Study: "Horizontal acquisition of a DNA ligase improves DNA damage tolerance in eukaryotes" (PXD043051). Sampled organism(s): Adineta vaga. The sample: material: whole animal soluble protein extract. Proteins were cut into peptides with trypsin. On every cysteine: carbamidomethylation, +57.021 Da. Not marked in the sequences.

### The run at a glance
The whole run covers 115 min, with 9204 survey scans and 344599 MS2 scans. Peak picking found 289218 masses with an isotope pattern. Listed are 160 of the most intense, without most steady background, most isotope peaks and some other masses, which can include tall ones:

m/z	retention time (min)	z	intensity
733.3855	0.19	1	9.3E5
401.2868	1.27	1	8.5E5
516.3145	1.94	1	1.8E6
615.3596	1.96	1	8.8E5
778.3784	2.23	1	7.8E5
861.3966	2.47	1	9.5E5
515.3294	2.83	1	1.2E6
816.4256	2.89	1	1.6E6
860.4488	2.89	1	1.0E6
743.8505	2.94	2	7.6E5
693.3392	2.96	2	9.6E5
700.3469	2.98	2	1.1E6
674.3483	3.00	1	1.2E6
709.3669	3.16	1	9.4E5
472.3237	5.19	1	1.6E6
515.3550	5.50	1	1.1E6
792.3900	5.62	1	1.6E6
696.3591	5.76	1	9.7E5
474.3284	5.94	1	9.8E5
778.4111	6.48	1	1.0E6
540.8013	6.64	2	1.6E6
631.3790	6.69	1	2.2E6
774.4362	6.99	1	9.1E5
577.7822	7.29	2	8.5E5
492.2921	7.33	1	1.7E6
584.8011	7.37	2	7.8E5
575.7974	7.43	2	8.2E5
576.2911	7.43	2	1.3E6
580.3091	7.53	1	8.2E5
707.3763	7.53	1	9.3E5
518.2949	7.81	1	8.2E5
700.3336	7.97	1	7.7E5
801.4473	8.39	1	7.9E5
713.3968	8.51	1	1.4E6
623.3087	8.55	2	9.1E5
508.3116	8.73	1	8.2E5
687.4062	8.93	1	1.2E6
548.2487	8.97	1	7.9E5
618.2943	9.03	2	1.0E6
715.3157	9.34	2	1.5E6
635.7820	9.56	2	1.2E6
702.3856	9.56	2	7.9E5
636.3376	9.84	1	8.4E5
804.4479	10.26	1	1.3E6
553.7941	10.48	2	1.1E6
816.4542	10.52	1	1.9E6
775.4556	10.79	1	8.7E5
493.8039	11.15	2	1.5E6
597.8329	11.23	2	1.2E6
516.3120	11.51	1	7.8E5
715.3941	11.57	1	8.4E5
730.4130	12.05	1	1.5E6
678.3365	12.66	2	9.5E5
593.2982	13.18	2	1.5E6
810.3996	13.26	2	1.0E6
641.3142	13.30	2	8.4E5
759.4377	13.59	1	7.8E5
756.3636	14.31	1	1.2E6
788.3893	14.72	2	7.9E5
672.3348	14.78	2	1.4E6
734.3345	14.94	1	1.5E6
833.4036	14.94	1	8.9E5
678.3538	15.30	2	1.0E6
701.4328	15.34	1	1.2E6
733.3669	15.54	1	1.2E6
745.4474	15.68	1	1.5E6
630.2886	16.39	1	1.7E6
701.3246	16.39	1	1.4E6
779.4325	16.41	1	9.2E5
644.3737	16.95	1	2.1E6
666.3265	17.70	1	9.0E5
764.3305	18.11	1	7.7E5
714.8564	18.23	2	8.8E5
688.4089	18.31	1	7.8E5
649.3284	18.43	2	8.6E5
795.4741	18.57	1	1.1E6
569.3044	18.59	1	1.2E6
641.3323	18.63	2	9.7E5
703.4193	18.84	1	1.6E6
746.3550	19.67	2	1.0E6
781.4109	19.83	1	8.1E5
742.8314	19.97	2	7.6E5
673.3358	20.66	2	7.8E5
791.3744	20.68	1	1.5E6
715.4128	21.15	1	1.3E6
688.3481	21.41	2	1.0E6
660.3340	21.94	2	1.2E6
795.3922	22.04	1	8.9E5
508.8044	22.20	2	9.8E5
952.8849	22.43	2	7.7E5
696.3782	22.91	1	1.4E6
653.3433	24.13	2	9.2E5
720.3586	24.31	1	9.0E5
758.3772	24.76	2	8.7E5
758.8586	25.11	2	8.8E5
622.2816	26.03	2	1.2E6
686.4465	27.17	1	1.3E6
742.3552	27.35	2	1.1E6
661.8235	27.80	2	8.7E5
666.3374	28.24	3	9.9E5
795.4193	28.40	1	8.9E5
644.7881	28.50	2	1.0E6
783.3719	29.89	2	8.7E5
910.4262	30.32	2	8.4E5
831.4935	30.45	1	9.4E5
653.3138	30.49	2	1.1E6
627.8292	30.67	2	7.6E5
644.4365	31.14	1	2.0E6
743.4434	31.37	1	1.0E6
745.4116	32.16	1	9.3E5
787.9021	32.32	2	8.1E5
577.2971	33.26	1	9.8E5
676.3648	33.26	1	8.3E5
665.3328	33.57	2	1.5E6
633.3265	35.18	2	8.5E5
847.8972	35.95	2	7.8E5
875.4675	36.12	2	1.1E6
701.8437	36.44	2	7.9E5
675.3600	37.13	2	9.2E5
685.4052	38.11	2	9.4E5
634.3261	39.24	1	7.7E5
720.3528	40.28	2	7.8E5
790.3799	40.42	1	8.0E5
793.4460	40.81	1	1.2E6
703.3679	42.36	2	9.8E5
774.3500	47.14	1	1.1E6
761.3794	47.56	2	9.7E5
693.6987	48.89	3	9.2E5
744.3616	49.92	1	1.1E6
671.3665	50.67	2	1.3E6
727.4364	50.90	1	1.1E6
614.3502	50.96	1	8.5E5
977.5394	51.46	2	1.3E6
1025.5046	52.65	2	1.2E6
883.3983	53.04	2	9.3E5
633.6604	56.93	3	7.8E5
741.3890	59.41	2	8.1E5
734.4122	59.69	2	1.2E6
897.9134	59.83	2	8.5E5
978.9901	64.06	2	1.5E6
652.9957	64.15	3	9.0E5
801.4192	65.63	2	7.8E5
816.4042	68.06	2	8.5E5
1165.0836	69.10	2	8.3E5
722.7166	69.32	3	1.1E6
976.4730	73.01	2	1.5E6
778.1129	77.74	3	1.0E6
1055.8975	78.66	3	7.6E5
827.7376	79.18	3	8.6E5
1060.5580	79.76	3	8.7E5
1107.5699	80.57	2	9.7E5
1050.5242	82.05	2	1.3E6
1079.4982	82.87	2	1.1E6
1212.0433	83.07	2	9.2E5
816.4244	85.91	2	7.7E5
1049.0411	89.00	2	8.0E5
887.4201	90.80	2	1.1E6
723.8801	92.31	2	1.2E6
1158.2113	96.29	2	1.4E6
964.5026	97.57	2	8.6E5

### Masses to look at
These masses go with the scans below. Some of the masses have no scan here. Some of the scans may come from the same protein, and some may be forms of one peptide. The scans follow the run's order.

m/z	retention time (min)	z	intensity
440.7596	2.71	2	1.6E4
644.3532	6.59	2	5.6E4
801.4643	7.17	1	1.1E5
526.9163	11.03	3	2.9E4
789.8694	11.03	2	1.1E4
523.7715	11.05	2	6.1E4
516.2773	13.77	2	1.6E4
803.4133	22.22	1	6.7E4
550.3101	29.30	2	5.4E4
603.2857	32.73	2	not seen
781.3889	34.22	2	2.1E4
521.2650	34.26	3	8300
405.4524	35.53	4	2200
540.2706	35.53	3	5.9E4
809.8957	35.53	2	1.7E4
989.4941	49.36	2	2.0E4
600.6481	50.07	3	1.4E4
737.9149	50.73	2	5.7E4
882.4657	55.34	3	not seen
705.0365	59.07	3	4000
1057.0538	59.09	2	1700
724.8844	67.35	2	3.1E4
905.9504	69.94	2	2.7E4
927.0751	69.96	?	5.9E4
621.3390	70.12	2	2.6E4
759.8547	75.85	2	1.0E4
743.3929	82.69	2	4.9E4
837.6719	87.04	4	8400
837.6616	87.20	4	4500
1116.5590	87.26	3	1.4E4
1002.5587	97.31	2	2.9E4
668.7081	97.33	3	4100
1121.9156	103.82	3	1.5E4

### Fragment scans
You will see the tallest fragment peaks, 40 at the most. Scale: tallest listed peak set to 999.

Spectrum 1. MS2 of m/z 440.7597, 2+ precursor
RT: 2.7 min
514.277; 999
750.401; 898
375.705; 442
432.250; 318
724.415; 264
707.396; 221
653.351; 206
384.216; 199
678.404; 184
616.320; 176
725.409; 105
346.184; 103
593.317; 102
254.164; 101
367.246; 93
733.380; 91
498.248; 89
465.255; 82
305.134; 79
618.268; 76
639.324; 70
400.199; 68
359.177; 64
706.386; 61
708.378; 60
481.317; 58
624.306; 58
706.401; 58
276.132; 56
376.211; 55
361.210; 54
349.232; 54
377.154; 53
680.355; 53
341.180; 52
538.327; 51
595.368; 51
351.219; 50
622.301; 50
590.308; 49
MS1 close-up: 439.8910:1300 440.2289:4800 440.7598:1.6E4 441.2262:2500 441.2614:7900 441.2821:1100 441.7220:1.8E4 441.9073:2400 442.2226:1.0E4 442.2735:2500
Ranking:
#1 IPRPNQR: doubtful
Ions assigned: y4 514.28, y6-NH3 750.40, y6-NH3^2+ 375.71, precursor-NH3^2+ 432.25, y5-NH3 653.35, y6^2+ 384.22, a6 678.40, internal PRPNQ 593.32, b3 367.25, internal PRPN 465.26, y3-NH3 400.20, b6 706.40, b3-H2O 349.23

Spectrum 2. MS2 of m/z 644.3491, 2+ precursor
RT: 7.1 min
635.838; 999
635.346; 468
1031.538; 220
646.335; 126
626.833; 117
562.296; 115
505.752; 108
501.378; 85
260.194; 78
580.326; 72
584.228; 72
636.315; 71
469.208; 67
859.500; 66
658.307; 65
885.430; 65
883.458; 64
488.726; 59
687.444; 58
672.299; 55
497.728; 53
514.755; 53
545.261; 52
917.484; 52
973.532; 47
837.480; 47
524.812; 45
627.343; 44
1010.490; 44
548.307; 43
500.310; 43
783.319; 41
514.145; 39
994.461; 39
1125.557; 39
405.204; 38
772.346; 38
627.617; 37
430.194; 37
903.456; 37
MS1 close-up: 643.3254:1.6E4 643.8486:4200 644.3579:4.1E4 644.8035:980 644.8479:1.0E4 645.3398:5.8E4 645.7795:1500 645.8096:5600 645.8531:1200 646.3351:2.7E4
Ranking:
#1 QKNDDADKLIK: confident
Ions assigned: precursor-NH3^2+ 635.84, precursor-H2O^2+ 635.35, y9 1031.54, b10-H2O^2+ 562.30, b9-H2O^2+ 505.75, y4 501.38, y2 260.19, y10^2+ 580.33, b5-NH3 584.23, b4-NH3 469.21, y6 687.44, b6 672.30, b9^2+ 514.76, y8 917.48, b9-H2O 1010.49, internal DADK 430.19

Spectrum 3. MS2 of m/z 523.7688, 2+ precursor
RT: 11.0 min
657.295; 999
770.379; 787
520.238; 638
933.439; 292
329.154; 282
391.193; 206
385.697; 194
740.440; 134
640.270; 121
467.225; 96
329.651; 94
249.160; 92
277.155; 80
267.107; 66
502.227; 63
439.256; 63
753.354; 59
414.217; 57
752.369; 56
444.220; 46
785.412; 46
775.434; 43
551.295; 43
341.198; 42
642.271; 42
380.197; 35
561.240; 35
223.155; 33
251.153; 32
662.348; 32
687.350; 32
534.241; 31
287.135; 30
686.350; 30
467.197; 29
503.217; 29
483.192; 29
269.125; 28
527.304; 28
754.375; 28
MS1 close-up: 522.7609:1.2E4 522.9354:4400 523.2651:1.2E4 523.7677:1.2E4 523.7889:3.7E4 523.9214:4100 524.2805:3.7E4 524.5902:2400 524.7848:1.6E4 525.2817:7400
Ranking:
#1 LYLHESER: tentative
#2 IYLHESER: tentative
Ions assigned, taking the likeliest candidate: y5 657.30, y6 770.38, y4 520.24, y7 933.44, y5^2+ 329.15, y3 391.19, y6^2+ 385.70, y5-NH3 640.27, y7^2+ 467.23, a2 249.16, b2 277.16, internal HE 267.11, y4-H2O 502.23, y6-NH3 753.35, internal YLH 414.22, y6-H2O 752.37, internal LH-CO 223.16, internal LH 251.15, y2-NH3 287.14, b4 527.30

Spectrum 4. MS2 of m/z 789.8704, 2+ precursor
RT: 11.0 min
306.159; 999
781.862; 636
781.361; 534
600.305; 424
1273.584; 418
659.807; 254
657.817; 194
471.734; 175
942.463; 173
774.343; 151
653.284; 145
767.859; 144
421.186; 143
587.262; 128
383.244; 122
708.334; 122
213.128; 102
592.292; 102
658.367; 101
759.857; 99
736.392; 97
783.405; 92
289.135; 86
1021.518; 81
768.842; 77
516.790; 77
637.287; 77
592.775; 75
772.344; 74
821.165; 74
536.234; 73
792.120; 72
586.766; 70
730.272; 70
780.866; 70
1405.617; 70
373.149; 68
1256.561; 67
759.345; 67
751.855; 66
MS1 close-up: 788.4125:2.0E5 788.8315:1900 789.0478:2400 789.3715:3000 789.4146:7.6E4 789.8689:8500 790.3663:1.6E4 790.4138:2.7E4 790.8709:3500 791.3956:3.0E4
Ranking:
#1 TYDKEHIRDDMR: confident
Ions assigned: y2 306.16, precursor-NH3^2+ isotope 781.86, precursor-NH3^2+ 781.36, y9^2+ 600.31, b10 1273.58, y10^2+ 657.82, y7^2+ 471.73, y7 942.46, b6 774.34, y3 421.19, y2-NH3 289.14, b5 637.29, internal YDKE 536.23, precursor-H2O^2+ 780.87, b10-NH3 1256.56

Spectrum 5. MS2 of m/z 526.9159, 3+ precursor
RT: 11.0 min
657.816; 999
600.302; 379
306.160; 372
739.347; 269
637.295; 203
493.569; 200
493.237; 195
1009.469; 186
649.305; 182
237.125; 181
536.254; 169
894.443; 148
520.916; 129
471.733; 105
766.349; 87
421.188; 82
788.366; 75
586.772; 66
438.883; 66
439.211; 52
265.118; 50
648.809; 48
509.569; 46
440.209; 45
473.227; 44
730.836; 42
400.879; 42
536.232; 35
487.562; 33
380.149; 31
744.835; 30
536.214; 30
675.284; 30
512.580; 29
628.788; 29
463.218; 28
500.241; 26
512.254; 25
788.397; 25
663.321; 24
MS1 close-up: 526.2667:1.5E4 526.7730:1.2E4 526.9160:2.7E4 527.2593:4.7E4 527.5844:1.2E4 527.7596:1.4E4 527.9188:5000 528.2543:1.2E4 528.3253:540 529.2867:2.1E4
Same neutral mass as scan 4, at another charge and at about the same time. Recurring here: that scan's y2, y3, y7^2+, y9^2+ and y10^2+.
Ranking:
#1 TYDKEHIRDDMR: confident
Ions assigned: y10^2+ 657.82, y9^2+ 600.30, y2 306.16, y11^2+ 739.35, y11^3+ isotope 493.57, y11^3+ 493.24, y10-NH3^2+ 649.31, a2 237.13, y8^2+ 536.25, precursor-H2O^3+ 520.92, y7^2+ 471.73, y3 421.19, y6-NH3 788.37, y10^3+ 438.88, b2 265.12, y10-H2O^2+ 648.81, y11-NH3^2+ 730.84, internal YDKE 536.23, b3 380.15, y4 536.21, y5-NH3 675.28, b10-NH3^2+ 628.79, y7-NH3^2+ 463.22

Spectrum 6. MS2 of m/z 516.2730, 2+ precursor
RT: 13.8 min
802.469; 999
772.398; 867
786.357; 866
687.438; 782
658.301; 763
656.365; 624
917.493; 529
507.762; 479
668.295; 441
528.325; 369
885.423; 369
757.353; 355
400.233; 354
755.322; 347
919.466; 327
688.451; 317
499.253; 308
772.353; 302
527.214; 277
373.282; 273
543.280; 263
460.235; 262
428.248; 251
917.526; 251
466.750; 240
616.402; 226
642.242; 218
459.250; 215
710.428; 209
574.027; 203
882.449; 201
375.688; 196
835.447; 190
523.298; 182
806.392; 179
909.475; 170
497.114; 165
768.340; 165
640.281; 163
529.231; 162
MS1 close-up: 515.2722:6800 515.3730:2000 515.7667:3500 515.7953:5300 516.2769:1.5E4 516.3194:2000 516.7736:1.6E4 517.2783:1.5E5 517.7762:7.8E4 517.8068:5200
Ranking:
#1 NDDADKLIK: confident
Ions assigned: y7 802.47, y6 687.44, y8 917.49, precursor-NH3^2+ 507.76, b8 885.42, b7-NH3 755.32, b7 772.35, y3 373.28, internal ADKL 428.25, y5 616.40, b6-NH3 642.24, y8^2+ 459.25

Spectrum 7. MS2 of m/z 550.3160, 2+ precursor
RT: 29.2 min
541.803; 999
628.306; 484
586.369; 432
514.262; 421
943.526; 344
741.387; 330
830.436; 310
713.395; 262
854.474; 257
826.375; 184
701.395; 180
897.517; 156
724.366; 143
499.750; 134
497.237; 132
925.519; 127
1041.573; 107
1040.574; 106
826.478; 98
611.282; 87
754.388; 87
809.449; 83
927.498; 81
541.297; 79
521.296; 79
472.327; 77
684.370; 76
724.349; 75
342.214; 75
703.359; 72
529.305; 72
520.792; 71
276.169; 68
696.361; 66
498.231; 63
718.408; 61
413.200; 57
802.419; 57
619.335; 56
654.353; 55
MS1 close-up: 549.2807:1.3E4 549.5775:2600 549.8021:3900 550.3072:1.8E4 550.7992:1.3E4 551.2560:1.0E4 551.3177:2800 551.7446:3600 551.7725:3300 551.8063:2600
Ranking:
#1 RLEDNLLAR: confident
Ions assigned: precursor-NH3^2+ 541.80, b5 628.31, y5 586.37, b4 514.26, y8 943.53, b6 741.39, y7 830.44, a6 713.40, b7 854.47, y6 701.40, a8 897.52, b6-NH3 724.37, b4-NH3 497.24, b8 925.52, a7 826.48, b5-NH3 611.28, y4 472.33, y6-NH3 684.37, y3-NH3 342.21

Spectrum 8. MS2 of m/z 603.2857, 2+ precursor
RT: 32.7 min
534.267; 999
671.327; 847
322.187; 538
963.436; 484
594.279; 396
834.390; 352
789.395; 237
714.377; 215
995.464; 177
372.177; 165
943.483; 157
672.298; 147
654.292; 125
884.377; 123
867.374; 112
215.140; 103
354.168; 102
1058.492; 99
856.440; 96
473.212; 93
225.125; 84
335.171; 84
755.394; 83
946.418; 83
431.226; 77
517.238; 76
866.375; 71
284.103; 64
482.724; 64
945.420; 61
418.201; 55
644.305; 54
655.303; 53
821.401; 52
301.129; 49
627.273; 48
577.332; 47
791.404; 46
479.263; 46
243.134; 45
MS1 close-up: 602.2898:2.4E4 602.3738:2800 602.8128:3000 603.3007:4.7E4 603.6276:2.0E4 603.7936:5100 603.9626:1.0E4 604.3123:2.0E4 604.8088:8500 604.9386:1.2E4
Ranking:
#1 EIEYHPDFR: confident
Ions assigned: y4 534.27, y5 671.33, y2 322.19, y7 963.44, precursor-H2O^2+ 594.28, y6 834.39, b3 372.18, b5 672.30, b5-H2O 654.29, b7 884.38, a2 215.14, b3-H2O 354.17, y7-H2O^2+ 473.21, b2-H2O 225.13, b7-H2O 866.38, y7-H2O 945.42, a5 644.31, internal YH 301.13, b2 243.13

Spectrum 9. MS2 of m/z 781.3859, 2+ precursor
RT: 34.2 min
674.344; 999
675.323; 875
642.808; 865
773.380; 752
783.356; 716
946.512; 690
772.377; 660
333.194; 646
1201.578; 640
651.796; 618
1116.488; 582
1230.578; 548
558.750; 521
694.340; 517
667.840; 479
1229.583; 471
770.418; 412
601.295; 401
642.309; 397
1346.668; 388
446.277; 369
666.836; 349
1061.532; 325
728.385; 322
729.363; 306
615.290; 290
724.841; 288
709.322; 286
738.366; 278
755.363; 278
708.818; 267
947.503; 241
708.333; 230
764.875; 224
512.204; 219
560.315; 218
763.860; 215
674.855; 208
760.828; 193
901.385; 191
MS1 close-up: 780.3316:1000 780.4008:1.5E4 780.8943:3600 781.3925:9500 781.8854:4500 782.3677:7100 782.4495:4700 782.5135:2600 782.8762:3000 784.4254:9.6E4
Ranking:
#1 SQGIDDTRENIWK: confident
Ions assigned: y7 946.51, precursor-H2O^2+ 772.38, y2 333.19, a11 1201.58, b10 1116.49, b11 isotope 1230.58, b10^2+ 558.75, b11 1229.58, y11 1346.67, y3 446.28, y8 1061.53, y12-NH3^2+ 729.36, b11^2+ 615.29, b12^2+ 708.33, y4 560.32

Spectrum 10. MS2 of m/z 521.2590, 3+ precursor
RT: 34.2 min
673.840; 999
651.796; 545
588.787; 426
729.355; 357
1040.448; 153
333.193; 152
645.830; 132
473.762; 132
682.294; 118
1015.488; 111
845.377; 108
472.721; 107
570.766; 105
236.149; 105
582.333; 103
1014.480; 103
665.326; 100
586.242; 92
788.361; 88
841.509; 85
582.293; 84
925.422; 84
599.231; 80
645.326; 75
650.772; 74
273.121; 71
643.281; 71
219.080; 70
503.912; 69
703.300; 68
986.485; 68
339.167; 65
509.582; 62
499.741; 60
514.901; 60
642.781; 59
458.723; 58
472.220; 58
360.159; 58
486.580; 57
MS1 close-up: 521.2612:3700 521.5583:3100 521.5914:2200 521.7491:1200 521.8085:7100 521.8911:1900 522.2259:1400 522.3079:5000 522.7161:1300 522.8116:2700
Ranking:
#1 SQGIDDTRENIWK: fairly confident
Ions assigned: y11^2+ 673.84, y9^2+ 588.79, y12-NH3^2+ 729.36, y2 333.19, y7^2+ 473.76, y11-NH3^2+ 665.33, b6-NH3 599.23, y10^2+ 645.33, b3 273.12

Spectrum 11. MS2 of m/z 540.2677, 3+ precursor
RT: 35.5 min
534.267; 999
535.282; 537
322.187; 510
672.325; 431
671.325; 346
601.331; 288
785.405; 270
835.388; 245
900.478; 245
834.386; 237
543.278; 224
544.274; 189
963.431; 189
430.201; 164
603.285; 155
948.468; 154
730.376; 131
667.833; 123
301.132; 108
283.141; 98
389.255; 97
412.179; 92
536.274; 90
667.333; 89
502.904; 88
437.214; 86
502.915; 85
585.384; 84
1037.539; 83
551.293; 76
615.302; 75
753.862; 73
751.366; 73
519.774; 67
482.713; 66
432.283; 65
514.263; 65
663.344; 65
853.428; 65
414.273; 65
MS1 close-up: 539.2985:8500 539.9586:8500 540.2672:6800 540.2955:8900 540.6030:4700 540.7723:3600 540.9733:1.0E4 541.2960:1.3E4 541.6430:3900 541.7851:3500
Against scan 8, this peptide measures about 413.22 Da heavier. Recurring here: scan 8's y2, y4, y5, y6 and y7. Moved by the same mass: scan 8's b3 to 785.41 (b7 here).
Ranking:
#1 LGDKEIEYHPDFR: confident
Ions assigned: y4 534.27, y2 322.19, y5 671.33, b7 785.41, y6 isotope 835.39, y6 834.39, b5 543.28, y7 963.43, y9^2+ 603.29, b8 948.47, y10^2+ isotope 667.83, internal YH 301.13, y10^2+ 667.33, y3 437.21

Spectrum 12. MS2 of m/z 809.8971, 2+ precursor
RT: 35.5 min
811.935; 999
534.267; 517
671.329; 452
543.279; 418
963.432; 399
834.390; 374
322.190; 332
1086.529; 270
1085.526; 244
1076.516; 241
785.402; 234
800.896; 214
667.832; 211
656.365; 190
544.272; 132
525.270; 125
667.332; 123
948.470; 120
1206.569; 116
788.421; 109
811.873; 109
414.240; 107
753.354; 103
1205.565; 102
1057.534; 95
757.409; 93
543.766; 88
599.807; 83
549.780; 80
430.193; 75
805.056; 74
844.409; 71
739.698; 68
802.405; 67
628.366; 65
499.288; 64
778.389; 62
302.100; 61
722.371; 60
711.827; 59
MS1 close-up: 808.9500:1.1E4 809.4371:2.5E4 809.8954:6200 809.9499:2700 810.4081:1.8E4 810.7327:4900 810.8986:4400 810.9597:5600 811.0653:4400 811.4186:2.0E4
The same neutral mass as scan 11, at another charge and at about the same time. The peaks in common include scan 11's b7, b8, y2, y4, y5, y6, y7 and y10^2+.
Ranking:
#1 LGDKEIEYHPDFR: confident
Ions assigned: y4 534.27, y5 671.33, b5 543.28, y7 963.43, y6 834.39, y2 322.19, b9 isotope 1086.53, b9 1085.53, y8 1076.52, b7 785.40, precursor-H2O^2+ 800.90, b6 656.37, b5-H2O 525.27, y10^2+ 667.33, b8 948.47, y9 isotope 1206.57, b4 414.24, y12^2+ 753.35, y9 1205.57, a9 1057.53, a7 757.41, internal GDKE 430.19, a6 628.37

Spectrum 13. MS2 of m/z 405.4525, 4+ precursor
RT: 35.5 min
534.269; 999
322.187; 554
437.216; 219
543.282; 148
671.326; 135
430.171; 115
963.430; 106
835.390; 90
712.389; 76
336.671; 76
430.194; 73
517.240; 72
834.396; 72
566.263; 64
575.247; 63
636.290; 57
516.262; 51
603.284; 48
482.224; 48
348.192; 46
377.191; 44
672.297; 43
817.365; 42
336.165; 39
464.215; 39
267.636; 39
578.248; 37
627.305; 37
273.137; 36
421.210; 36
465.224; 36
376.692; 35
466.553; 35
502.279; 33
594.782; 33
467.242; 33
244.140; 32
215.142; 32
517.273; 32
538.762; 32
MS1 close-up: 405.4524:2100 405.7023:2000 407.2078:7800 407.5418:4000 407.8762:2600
The same neutral mass as scan 11, in a different charge state and at about the same time. Recurring here: scan 11's b5, y2, y3, y4, y5, y6, y7 and y9^2+.
Ranking:
#1 LGDKEIEYHPDFR: confident
Ions assigned: y4 534.27, y2 322.19, y3 437.22, b5 543.28, y5 671.33, internal EYH 430.17, y7 963.43, internal GDKE 430.19, y4-NH3 517.24, y6 834.40, y4-H2O 516.26, y9^2+ 603.28, y7^2+ 482.22, y6-NH3 817.37, y5^2+ 336.17, y4^2+ 267.64, y8^2+ 538.76

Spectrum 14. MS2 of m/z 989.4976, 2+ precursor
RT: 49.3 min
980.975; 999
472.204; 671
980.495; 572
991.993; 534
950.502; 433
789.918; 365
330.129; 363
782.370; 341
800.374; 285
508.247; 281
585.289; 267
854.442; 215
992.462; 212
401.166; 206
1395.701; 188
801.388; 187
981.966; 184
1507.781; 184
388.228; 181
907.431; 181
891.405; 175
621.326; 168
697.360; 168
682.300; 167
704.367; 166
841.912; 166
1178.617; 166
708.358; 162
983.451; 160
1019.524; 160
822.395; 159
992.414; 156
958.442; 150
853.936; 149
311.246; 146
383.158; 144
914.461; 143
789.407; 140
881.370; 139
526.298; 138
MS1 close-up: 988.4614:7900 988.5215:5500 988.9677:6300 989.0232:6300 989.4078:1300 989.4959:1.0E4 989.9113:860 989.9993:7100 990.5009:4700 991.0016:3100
Ranking:
#1 AAEEALNTLDKNSLTEMK: confident
Ions assigned: precursor-NH3^2+ 980.98, b5 472.20, precursor-H2O^2+ 980.50, y8 950.50, internal AEE 330.13, b8-H2O 782.37, b8 800.37, y4 508.25, b6 585.29, y15^2+ isotope 854.44, b4 401.17, b17-H2O^2+ 907.43, y5 621.33, y12^2+ 697.36, b7-NH3 682.30, b16-H2O^2+ 841.91, y10 1178.62, y6 708.36, y7 822.40, y15^2+ 853.94, b4-H2O 383.16, y14^2+ 789.41

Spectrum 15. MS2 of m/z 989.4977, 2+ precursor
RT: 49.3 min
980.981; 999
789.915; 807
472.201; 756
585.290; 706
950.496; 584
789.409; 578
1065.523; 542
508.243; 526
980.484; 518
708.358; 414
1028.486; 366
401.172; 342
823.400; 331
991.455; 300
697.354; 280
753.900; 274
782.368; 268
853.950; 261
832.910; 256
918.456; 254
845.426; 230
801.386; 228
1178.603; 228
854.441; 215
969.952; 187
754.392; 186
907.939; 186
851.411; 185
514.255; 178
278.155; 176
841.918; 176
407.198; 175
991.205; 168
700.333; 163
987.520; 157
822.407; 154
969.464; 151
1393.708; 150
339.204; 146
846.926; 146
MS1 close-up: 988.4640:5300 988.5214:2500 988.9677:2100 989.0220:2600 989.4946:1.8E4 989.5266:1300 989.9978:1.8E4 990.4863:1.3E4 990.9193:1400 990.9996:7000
The same precursor as scan 14 and at about the same time. Shared peaks include scan 14's y4, y6, y7, y8, y10, y12^2+, y14^2+ and y15^2+.
Ranking:
#1 AAEEALNTLDKNSLTEMK: confident
Ions assigned: precursor-NH3^2+ 980.98, y14^2+ isotope 789.92, b5 472.20, b6 585.29, y8 950.50, y14^2+ 789.41, y9 1065.52, y4 508.24, precursor-H2O^2+ 980.48, y6 708.36, b10 1028.49, b4 401.17, y12^2+ 697.35, y13^2+ 753.90, b8-H2O 782.37, y15^2+ 853.95, y16^2+ 918.46, y15-NH3^2+ 845.43, y10 1178.60, b17-NH3^2+ 907.94, y2 278.16, b16-H2O^2+ 841.92, y3 407.20, y7 822.41, y12 1393.71

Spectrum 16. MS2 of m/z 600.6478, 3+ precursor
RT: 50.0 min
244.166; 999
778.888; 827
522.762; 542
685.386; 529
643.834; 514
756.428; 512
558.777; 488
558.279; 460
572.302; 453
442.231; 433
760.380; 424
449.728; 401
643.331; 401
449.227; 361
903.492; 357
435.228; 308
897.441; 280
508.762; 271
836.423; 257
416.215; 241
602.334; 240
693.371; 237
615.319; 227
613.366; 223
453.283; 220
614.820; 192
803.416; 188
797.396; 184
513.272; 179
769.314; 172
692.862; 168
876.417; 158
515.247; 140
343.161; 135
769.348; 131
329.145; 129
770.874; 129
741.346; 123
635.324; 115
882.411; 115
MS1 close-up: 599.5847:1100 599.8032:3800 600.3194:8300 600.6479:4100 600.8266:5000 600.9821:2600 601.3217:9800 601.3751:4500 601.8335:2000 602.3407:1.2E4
Ranking:
#1 KPNIFCHFALGVGDPK: confident
Ions assigned: y2 244.17, b14^2+ 778.89, b8^2+ 522.76, y7 685.39, b11^2+ isotope 643.83, y8 756.43, b9^2+ isotope 558.78, b9^2+ 558.28, y6 572.30, b6 760.38, b7^2+ isotope 449.73, b11^2+ 643.33, b7^2+ 449.23, y9 903.49, b7 897.44, y15^2+ 836.42, y4 416.22, b10^2+ isotope 615.32, b4 453.28, b10^2+ 614.82, b12^2+ 692.86, internal PNIFCH 769.35, internal GVGD 329.15

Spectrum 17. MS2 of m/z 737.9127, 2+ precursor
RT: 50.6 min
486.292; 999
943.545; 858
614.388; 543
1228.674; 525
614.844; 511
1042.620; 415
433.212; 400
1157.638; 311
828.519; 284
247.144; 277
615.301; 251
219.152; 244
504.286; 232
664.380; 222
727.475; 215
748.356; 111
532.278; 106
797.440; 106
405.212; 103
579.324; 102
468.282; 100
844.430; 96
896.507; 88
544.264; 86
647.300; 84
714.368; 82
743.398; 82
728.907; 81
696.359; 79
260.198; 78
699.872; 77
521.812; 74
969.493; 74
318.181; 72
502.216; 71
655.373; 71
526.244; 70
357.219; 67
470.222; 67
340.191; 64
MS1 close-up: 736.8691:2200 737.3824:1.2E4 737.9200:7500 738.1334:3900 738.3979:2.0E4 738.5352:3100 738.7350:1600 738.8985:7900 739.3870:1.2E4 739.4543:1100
Ranking:
#1 FVADVDTLKPELK: confident
Ions assigned: y4 486.29, y8 943.55, y5 614.39, y11 1228.67, y11^2+ 614.84, y9 1042.62, b4 433.21, y10 1157.64, y7 828.52, b2 247.14, a2 219.15, a5 504.29, y12^2+ 664.38, y6 727.48, b7 748.36, b5 532.28, a4 405.21, y10^2+ 579.32, y4-H2O 468.28, b6 647.30, precursor-H2O^2+ 728.91, y2 260.20, y9^2+ 521.81, b3 318.18, y12-H2O^2+ 655.37

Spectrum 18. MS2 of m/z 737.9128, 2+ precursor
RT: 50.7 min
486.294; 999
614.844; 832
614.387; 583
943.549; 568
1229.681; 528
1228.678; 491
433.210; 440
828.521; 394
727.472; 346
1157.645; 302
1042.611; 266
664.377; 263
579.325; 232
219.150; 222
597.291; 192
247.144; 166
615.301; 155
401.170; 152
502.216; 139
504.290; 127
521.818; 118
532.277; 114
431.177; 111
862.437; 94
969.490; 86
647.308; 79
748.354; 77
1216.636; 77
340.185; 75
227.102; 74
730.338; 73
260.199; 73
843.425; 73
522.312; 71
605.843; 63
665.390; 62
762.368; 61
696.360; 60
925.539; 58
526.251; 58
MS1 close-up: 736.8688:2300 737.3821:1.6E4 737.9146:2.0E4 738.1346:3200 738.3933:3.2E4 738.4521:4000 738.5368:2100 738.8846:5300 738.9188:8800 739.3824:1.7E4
Same precursor as scan 17 and at about the same time. Shared peaks include that scan's y7, y8, y9, y10, y10^2+, y11, y11^2+ and y12^2+.
Ranking:
#1 FVADVDTLKPELK: confident
Ions assigned: y4 486.29, y11^2+ 614.84, y5 614.39, y8 943.55, y11 isotope 1229.68, y11 1228.68, b4 433.21, y7 828.52, y6 727.47, y10 1157.65, y9 1042.61, y12^2+ 664.38, y10^2+ 579.33, a2 219.15, b2 247.14, internal ADVD 401.17, b5 532.28, internal DVDT 431.18, b6 647.31, b7 748.35, internal PEL 340.19, internal PE 227.10, b7-H2O 730.34, y2 260.20, b8-H2O 843.43, y11-H2O^2+ 605.84, y8-H2O 925.54

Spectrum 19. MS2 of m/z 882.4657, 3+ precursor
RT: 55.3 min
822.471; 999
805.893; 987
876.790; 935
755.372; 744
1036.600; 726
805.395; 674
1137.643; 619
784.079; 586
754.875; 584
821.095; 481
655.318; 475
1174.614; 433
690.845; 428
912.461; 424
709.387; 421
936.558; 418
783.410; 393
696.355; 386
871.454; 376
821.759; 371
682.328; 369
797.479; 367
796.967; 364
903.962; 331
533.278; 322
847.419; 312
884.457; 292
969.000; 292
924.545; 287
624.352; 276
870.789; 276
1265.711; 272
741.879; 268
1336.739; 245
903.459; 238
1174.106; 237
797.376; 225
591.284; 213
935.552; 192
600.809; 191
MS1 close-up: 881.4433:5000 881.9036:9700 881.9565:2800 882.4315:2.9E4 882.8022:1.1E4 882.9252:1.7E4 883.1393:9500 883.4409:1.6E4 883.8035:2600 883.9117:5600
Ranking:
#1 LANPHYKPEMQAQTTLINFTVTK: confident
Ions assigned: y7 822.47, b14^2+ isotope 805.89, precursor-NH3^3+ 876.79, b13^2+ isotope 755.37, y9 1036.60, b14^2+ 805.40, y10 1137.64, b13^2+ 754.88, b11^2+ 655.32, y20^2+ isotope 1174.61, b12^2+ 690.85, b16^2+ 912.46, y6 709.39, b6 696.36, b12-NH3^2+ 682.33, b16-NH3^2+ 903.96, b5 533.28, b15-NH3^2+ 847.42, b17^2+ 969.00, y11-H2O^2+ 624.35, y11 1265.71, y12 1336.74, b16-H2O^2+ 903.46, y20^2+ 1174.11, b10^2+ 591.28, y8 935.55

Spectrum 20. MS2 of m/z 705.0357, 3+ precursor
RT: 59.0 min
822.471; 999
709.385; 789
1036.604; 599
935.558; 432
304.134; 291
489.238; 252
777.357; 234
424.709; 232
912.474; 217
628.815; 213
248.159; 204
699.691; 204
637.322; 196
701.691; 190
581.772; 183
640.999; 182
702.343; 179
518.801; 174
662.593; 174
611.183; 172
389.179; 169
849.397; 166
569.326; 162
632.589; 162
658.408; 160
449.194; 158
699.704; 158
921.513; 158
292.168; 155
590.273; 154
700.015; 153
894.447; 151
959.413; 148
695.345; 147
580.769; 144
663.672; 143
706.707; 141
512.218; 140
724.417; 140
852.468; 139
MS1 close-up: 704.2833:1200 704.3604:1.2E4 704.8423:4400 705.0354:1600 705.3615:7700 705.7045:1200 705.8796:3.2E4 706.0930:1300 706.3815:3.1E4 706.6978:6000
Compared with scan 19, this peptide measures about 532.29 Da lighter. Shared peaks include scan 19's y6, y7, y8 and y9. Shifted by that mass, divided by the ion's charge: scan 19's b11^2+ to 389.18 (b6^2+ here), b12^2+ to 424.71 (b7^2+ here).
Ranking:
#1 YKPEMQAQTTLINFTVTK: confident
Ions assigned: y7 822.47, y6 709.39, y9 1036.60, y8 935.56, b6 777.36, b7^2+ 424.71, y2 248.16, b11-H2O^2+ 637.32, y9^2+ 518.80, b6^2+ 389.18, y10^2+ 569.33, b2 292.17, b8-NH3 959.41, b10-H2O^2+ 580.77

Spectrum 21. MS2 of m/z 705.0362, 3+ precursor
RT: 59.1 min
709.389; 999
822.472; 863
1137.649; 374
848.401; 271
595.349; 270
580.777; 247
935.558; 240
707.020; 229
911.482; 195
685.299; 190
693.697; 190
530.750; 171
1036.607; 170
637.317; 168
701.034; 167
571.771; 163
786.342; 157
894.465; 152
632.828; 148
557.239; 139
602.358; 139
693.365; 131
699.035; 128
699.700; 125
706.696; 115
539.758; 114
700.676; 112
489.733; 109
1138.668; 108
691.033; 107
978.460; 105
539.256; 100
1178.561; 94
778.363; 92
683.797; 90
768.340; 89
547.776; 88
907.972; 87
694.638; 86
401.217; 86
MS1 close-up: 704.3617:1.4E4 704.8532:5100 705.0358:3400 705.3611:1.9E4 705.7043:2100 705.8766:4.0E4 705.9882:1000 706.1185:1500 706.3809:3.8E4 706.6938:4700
The same precursor as scan 20 and at about the same time. Recurring here: scan 20's y6, y7, y8 and y9.
Ranking:
#1 YKPEMQAQTTLINFTVTK: fairly confident
Ions assigned: y6 709.39, y7 822.47, y10 1137.65, b7 848.40, y5 595.35, b10-H2O^2+ 580.78, y8 935.56, y16^2+ 911.48, internal PEMQAQ 685.30, b9-NH3^2+ 530.75, y9 1036.61, b11-H2O^2+ 637.32, internal PEMQA 557.24, precursor-H2O^3+ 699.04, b9^2+ isotope 539.76, b9^2+ 539.26, b10 1178.56

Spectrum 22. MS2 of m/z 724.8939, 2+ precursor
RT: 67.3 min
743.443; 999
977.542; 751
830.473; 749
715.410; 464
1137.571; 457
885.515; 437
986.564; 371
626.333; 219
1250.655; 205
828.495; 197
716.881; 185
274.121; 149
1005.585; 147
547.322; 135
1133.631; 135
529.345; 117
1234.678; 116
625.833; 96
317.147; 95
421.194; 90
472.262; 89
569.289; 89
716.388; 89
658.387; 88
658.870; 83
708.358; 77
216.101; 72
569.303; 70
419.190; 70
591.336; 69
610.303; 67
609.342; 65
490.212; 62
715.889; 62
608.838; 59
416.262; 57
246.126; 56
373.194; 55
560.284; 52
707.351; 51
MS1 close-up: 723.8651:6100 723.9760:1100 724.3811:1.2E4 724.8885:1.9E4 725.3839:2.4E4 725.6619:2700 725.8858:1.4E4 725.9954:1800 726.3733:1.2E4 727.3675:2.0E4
Ranking:
#1 VVLCFSPVGTTLR: fairly confident
Ions assigned: y7 743.44, y9 977.54, y8 830.47, y10 1137.57, y11 1250.66, internal LC 274.12, y5 547.32, y11^2+ 625.83, internal LCF 421.19, b4 472.26, y10^2+ 569.29, precursor-NH3^2+ 716.39, precursor-H2O^2+ 715.89, internal LC-CO 246.13, internal VLC 373.19, y10-H2O^2+ 560.28

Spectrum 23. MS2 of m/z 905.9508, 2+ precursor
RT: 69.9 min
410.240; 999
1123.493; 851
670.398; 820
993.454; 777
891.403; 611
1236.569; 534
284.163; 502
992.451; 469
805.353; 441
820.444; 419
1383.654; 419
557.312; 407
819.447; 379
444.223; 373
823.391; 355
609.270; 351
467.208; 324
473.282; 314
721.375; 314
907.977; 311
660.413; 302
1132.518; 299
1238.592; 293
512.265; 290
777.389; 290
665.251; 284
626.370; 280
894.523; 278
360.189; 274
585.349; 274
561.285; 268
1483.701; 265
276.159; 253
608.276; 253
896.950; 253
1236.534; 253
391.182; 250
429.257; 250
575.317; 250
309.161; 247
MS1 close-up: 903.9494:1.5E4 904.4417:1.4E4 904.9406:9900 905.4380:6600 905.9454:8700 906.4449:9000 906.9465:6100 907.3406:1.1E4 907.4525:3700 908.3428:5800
Ranking:
#1 GIGTVFLMTDSQVADEK: confident
Ions assigned: b5-H2O 410.24, y10 1123.49, b7-H2O 670.40, y8 891.40, y11 1236.57, y9 992.45, y12 1383.65, b6-H2O 557.31, b8 819.45, y5 561.29, y2 276.16, precursor-H2O^2+ 896.95, y3 391.18, b6 575.32

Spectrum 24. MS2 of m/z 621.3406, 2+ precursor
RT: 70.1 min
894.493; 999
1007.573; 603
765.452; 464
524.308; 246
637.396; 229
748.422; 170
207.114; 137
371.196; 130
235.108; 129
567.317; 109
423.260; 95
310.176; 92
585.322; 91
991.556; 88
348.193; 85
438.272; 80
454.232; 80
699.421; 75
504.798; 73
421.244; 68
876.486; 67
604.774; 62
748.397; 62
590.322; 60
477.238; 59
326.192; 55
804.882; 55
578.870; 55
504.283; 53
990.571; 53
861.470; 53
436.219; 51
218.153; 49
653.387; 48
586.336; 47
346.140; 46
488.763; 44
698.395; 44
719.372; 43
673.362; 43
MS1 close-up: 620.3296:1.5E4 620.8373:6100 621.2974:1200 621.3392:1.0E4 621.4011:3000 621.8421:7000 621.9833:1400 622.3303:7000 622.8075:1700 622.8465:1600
Ranking:
#1 SFLEQITLYK: confident
Ions assigned: y7 894.49, y8 1007.57, y6 765.45, y4 524.31, y5 637.40, y6-NH3 748.42, a2 207.11, b2 235.11, y3 423.26, y2 310.18, b3 348.19, y7-H2O 876.49, b4 477.24

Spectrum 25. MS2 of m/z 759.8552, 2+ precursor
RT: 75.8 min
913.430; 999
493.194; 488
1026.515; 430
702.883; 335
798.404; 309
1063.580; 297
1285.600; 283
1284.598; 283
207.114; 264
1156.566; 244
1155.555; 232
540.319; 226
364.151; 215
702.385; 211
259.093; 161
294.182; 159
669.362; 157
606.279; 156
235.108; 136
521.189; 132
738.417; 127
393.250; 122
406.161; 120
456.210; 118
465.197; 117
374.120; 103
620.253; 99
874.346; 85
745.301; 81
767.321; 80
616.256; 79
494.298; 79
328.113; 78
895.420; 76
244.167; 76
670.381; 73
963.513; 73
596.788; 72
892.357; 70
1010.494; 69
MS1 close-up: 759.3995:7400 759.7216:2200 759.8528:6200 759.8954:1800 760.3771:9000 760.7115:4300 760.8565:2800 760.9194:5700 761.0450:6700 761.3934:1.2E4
Ranking:
#1 SFEEIDEEFVFK: confident
Ions assigned: y7 913.43, b4 493.19, y8 1026.52, y6 798.40, y10 isotope 1285.60, y10 1284.60, a2 207.11, y9 isotope 1156.57, y9 1155.56, y4 540.32, b3 364.15, internal EE 259.09, y2 294.18, y5 669.36, b5 606.28, b2 235.11, internal DEEF 521.19, y3 393.25, internal FEE 406.16, a4 465.20, internal DEE 374.12, y7-H2O 895.42

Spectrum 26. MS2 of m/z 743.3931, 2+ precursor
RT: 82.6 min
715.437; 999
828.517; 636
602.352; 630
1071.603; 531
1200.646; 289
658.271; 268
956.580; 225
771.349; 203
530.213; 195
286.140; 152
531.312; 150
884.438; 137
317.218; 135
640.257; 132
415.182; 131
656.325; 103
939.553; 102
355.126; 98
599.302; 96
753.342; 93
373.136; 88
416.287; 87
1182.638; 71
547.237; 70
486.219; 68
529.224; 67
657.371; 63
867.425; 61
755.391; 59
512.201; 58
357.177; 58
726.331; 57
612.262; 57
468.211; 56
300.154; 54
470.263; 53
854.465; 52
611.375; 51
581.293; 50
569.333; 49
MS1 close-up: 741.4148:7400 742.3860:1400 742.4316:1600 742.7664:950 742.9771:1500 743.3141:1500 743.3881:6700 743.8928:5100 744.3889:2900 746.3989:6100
Ranking:
#1 DGLEDQLLADVVAK: confident
Ions assigned: y7 715.44, y8 828.52, y6 602.35, y10 1071.60, y11 1200.65, b6 658.27, y9 956.58, b7 771.35, b5 530.21, b3 286.14, y5 531.31, b8 884.44, y3 317.22, b6-H2O 640.26, b4 415.18, y9-NH3 939.55, internal EDQ-H2O 355.13, b7-H2O 753.34, internal EDQ 373.14, y4 416.29, y11-H2O 1182.64, internal LEDQ 486.22, y12^2+ 657.37, b5-H2O 512.20, internal DQL 357.18, internal GLE 300.15, internal DQLL 470.26

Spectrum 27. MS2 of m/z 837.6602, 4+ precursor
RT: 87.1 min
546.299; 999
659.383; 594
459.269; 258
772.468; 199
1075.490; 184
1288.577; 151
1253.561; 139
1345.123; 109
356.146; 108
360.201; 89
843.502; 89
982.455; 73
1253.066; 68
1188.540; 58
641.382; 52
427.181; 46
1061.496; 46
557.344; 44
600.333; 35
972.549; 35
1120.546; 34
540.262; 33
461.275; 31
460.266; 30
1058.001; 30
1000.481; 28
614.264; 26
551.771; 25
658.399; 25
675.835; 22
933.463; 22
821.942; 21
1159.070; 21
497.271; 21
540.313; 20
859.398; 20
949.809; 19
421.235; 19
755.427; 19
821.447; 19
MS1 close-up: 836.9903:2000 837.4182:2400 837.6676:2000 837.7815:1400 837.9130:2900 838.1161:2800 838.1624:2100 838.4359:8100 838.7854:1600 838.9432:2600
Ranking:
#1 KFPAITNCTSIDWYHEWPEEALISVANR: confident
Ions assigned: y5 546.30, y6 659.38, y4 459.27, y7 772.47, b17^2+ 1075.49, b21^2+ 1288.58, b20^2+ isotope 1253.56, b22^2+ 1345.12, internal PEE 356.15, y3 360.20, y8 843.50, b16^2+ 982.46, b20^2+ 1253.07, b19^2+ 1188.54, y6-H2O 641.38, internal PEEA 427.18, b5 557.34, y9 972.55, b10 1120.55, y17^2+ 1058.00, y16^2+ 1000.48, b10-H2O^2+ 551.77, b6 658.40, internal PAITN 497.27, b5-NH3 540.31, b21^3+ 859.40

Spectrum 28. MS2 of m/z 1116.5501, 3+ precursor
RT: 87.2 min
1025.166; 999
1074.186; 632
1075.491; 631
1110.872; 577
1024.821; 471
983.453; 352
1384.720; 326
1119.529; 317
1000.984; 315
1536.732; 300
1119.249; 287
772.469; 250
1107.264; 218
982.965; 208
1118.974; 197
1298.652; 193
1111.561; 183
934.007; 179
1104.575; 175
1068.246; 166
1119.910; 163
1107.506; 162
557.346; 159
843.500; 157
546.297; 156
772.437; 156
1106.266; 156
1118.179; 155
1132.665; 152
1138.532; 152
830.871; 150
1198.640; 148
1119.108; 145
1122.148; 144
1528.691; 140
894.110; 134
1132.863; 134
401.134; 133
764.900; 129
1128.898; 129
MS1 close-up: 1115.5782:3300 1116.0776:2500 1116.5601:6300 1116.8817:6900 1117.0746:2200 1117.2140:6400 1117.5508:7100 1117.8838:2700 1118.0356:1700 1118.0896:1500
Same neutral mass as scan 27, at another charge and at about the same time. Shared peaks include that scan's b5, b17^2+, y5, y7 and y8.
Ranking:
#1 KFPAITNCTSIDWYHEWPEEALISVANR: fairly confident
Ions assigned: b17^2+ 1075.49, precursor-NH3^3+ 1110.87, y26^3+ 1024.82, y12 1384.72, y26^2+ 1536.73, y7 772.47, b5 557.35, y8 843.50, y5 546.30, b7 772.44, y11 1198.64

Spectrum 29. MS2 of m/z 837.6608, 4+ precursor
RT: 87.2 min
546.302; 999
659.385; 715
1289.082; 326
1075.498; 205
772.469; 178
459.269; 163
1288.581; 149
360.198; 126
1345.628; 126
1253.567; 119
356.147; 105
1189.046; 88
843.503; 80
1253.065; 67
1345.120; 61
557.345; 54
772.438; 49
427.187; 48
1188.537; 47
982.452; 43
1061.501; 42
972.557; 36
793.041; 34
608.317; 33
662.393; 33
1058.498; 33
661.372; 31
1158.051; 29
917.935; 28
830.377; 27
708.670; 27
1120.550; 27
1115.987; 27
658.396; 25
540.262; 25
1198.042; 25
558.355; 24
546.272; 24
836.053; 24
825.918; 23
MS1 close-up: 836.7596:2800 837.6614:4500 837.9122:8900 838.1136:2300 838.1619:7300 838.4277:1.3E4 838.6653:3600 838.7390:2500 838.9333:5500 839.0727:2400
Same precursor as scan 27 and at about the same time. The peaks in common include scan 27's b22^2+, y3, y4, y5, y6, y7, y8 and y9.
Ranking:
#1 KFPAITNCTSIDWYHEWPEEALISVANR: confident
Ions assigned: y5 546.30, y6 659.39, b21^2+ isotope 1289.08, b17^2+ 1075.50, y7 772.47, y4 459.27, b21^2+ 1288.58, y3 360.20, y22^2+ 1345.63, b20^2+ isotope 1253.57, internal PEE 356.15, b19^2+ isotope 1189.05, y8 843.50, b20^2+ 1253.07, b22^2+ 1345.12, b5 557.35, b7 772.44, internal PEEA 427.19, b19^2+ 1188.54, b16^2+ 982.45, y9 972.56, b11-H2O^2+ 608.32, b27^3+ 1058.50, y19^2+ 1158.05, b15^2+ 917.94, b10 1120.55, b6 658.40, y14^2+ 825.92

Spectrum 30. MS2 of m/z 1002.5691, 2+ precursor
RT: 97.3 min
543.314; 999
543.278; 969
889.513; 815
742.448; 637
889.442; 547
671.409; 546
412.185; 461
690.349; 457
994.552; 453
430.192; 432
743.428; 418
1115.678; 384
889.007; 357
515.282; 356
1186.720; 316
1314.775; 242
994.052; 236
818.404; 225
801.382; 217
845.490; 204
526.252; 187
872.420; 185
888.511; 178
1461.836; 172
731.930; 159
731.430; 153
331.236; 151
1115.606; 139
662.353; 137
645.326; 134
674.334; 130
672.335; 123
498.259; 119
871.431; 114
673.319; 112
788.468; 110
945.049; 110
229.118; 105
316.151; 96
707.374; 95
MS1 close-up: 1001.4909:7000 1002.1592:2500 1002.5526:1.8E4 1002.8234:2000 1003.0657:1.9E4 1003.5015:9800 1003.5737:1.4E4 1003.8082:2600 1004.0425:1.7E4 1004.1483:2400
Ranking:
#1 DLSNIFQAILFAKPDAIK: confident
Ions assigned: y5 543.31, b5 543.28, y8 889.51, y7 742.45, b8 889.44, y6 671.41, b4-H2O 412.19, b6 690.35, precursor-NH3^2+ isotope 994.55, b4 430.19, y10 1115.68, y16^2+ isotope 889.01, a5 515.28, y11 1186.72, y12 1314.78, precursor-NH3^2+ 994.05, b7 818.40, b7-NH3 801.38, b5-NH3 526.25, b8-NH3 872.42, y16^2+ 888.51, y13^2+ isotope 731.93, y13^2+ 731.43, y3 331.24, b10 1115.61, a6 662.35, b6-H2O 672.34, b8-H2O 871.43, b6-NH3 673.32, y17^2+ 945.05, b2 229.12, b3 316.15

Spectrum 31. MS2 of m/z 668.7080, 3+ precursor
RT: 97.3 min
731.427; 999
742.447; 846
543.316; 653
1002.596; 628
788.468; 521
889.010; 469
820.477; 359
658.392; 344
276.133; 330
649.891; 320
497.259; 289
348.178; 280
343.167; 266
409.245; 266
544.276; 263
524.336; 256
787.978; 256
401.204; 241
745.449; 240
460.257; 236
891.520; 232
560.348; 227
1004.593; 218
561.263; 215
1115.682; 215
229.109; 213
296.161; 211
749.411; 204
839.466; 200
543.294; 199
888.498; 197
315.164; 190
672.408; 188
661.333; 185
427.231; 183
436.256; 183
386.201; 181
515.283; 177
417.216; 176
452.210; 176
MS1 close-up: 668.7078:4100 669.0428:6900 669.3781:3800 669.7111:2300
Same neutral mass as scan 30, in a different charge state and at about the same time. The peaks in common include that scan's y5, y7, y10, y13^2+ and y16^2+.
Ranking:
#1 DLSNIFQAILFAKPDAIK: fairly confident
Ions assigned: y13^2+ 731.43, y7 742.45, y5 543.32, y9 1002.60, y14^2+ 787.98, internal IFQA 460.26, y10 1115.68, y16^2+ 888.50, internal LSN 315.16, y8-H2O^2+ 436.26

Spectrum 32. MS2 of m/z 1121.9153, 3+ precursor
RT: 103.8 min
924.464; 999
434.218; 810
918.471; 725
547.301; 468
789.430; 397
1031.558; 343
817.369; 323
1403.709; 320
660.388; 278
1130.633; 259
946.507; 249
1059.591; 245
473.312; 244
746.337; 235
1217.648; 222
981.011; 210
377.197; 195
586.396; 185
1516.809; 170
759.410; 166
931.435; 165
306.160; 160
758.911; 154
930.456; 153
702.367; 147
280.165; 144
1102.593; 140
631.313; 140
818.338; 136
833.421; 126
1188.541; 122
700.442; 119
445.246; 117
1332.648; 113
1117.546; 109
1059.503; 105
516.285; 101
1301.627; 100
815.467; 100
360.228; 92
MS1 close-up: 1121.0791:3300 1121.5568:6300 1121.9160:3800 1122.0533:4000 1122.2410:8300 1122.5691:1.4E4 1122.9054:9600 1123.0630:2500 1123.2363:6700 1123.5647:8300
Ranking:
#1 FLVLINDMLASGEIPSLFADDAIEEIIGAMR: confident
Ions assigned: y17^2+ 924.46, y4 434.22, y8 918.47, y5 547.30, y7 789.43, y9 1031.56, y6 660.39, b10 1130.63, b8 946.51, b9 1059.59, b4 473.31, y18^2+ 981.01, y3 377.20, b5 586.40, b14 1516.81, y2 306.16, y10 1102.59, internal PSLFAD 631.31, b6 700.44, internal PSLF 445.25, y12 1332.65, y21^2+ 1117.55, y9^2+ 516.29, b7 815.47, b3 360.23

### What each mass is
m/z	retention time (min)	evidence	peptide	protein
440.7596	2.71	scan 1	IPRPNQR (only a guess)	Dynein beta chain, ciliary (A0A813T3S5), if the peptide is right
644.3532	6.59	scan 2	QKNDDADKLIK	Dynein beta chain, ciliary (A0A813T3S5)
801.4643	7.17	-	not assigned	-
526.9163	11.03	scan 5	TYDKEHIRDDMR	Dynein beta chain, ciliary (A0A813T3S5)
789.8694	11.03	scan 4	TYDKEHIRDDMR	Dynein beta chain, ciliary (A0A813T3S5)
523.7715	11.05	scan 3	LYLHESER (I or L uncertain)	Dynein beta chain, ciliary (A0A813T3S5)
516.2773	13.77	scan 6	NDDADKLIK	Dynein beta chain, ciliary (A0A813T3S5)
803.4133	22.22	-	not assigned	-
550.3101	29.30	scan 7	RLEDNLLAR	Dynein beta chain, ciliary (A0A813T3S5)
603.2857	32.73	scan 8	EIEYHPDFR	Dynein beta chain, ciliary (A0A813T3S5)
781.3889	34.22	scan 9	SQGIDDTRENIWK	Dynein beta chain, ciliary (A0A813T3S5)
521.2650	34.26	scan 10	SQGIDDTRENIWK	Dynein beta chain, ciliary (A0A813T3S5)
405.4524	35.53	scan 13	LGDKEIEYHPDFR	Dynein beta chain, ciliary (A0A813T3S5)
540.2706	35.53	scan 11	LGDKEIEYHPDFR	Dynein beta chain, ciliary (A0A813T3S5)
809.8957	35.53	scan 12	LGDKEIEYHPDFR	Dynein beta chain, ciliary (A0A813T3S5)
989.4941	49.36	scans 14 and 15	AAEEALNTLDKNSLTEMK	Dynein beta chain, ciliary (A0A813T3S5)
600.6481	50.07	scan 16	KPNIFCHFALGVGDPK	Dynein beta chain, ciliary (A0A813T3S5)
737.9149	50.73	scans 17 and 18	FVADVDTLKPELK	Dynein beta chain, ciliary (A0A813T3S5)
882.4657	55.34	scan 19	LANPHYKPEMQAQTTLINFTVTK	Dynein beta chain, ciliary (A0A813T3S5)
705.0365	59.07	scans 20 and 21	YKPEMQAQTTLINFTVTK	Dynein beta chain, ciliary (A0A813T3S5)
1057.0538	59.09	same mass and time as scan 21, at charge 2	YKPEMQAQTTLINFTVTK	Dynein beta chain, ciliary (A0A813T3S5)
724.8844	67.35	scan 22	VVLCFSPVGTTLR	Dynein beta chain, ciliary (A0A813T3S5)
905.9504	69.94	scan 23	GIGTVFLMTDSQVADEK	Dynein beta chain, ciliary (A0A813T3S5)
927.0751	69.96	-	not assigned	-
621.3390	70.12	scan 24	SFLEQITLYK	Dynein beta chain, ciliary (A0A813T3S5)
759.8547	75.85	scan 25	SFEEIDEEFVFK	Dynein beta chain, ciliary (A0A813T3S5)
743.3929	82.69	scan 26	DGLEDQLLADVVAK	Dynein beta chain, ciliary (A0A813T3S5)
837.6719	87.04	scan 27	KFPAITNCTSIDWYHEWPEEALISVANR	Dynein beta chain, ciliary (A0A813T3S5)
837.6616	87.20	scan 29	KFPAITNCTSIDWYHEWPEEALISVANR	Dynein beta chain, ciliary (A0A813T3S5)
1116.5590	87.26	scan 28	KFPAITNCTSIDWYHEWPEEALISVANR	Dynein beta chain, ciliary (A0A813T3S5)
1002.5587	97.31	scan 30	DLSNIFQAILFAKPDAIK	Dynein beta chain, ciliary (A0A813T3S5)
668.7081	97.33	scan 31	DLSNIFQAILFAKPDAIK	Dynein beta chain, ciliary (A0A813T3S5)
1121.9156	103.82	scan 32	FLVLINDMLASGEIPSLFADDAIEEIIGAMR	Dynein beta chain, ciliary (A0A813T3S5)

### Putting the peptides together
- Scans 2, 3, 4, 5, 6, 7, 8, 9, 10, 11, 12, 13, 14, 15, 16, 17, 18, 19, 20, 21, 22, 23, 24, 25, 26, 27, 28, 29, 30, 31 and 32: 21 peptides of Dynein beta chain, ciliary (EDS130_LOCUS5098, A0A813T3S5, Adineta ricciae). These scans cover residues 2697-2714, 2722-2729, 2755-2782, 2942-2989, 2994-3006, 3018-3030, 3035-3075, 3110-3119, 3166-3176, 3226-3243, 3296-3307, 3607-3619, 3626-3662 and 3687-3695 of its 4558 residues. Scan 1 may belong here too.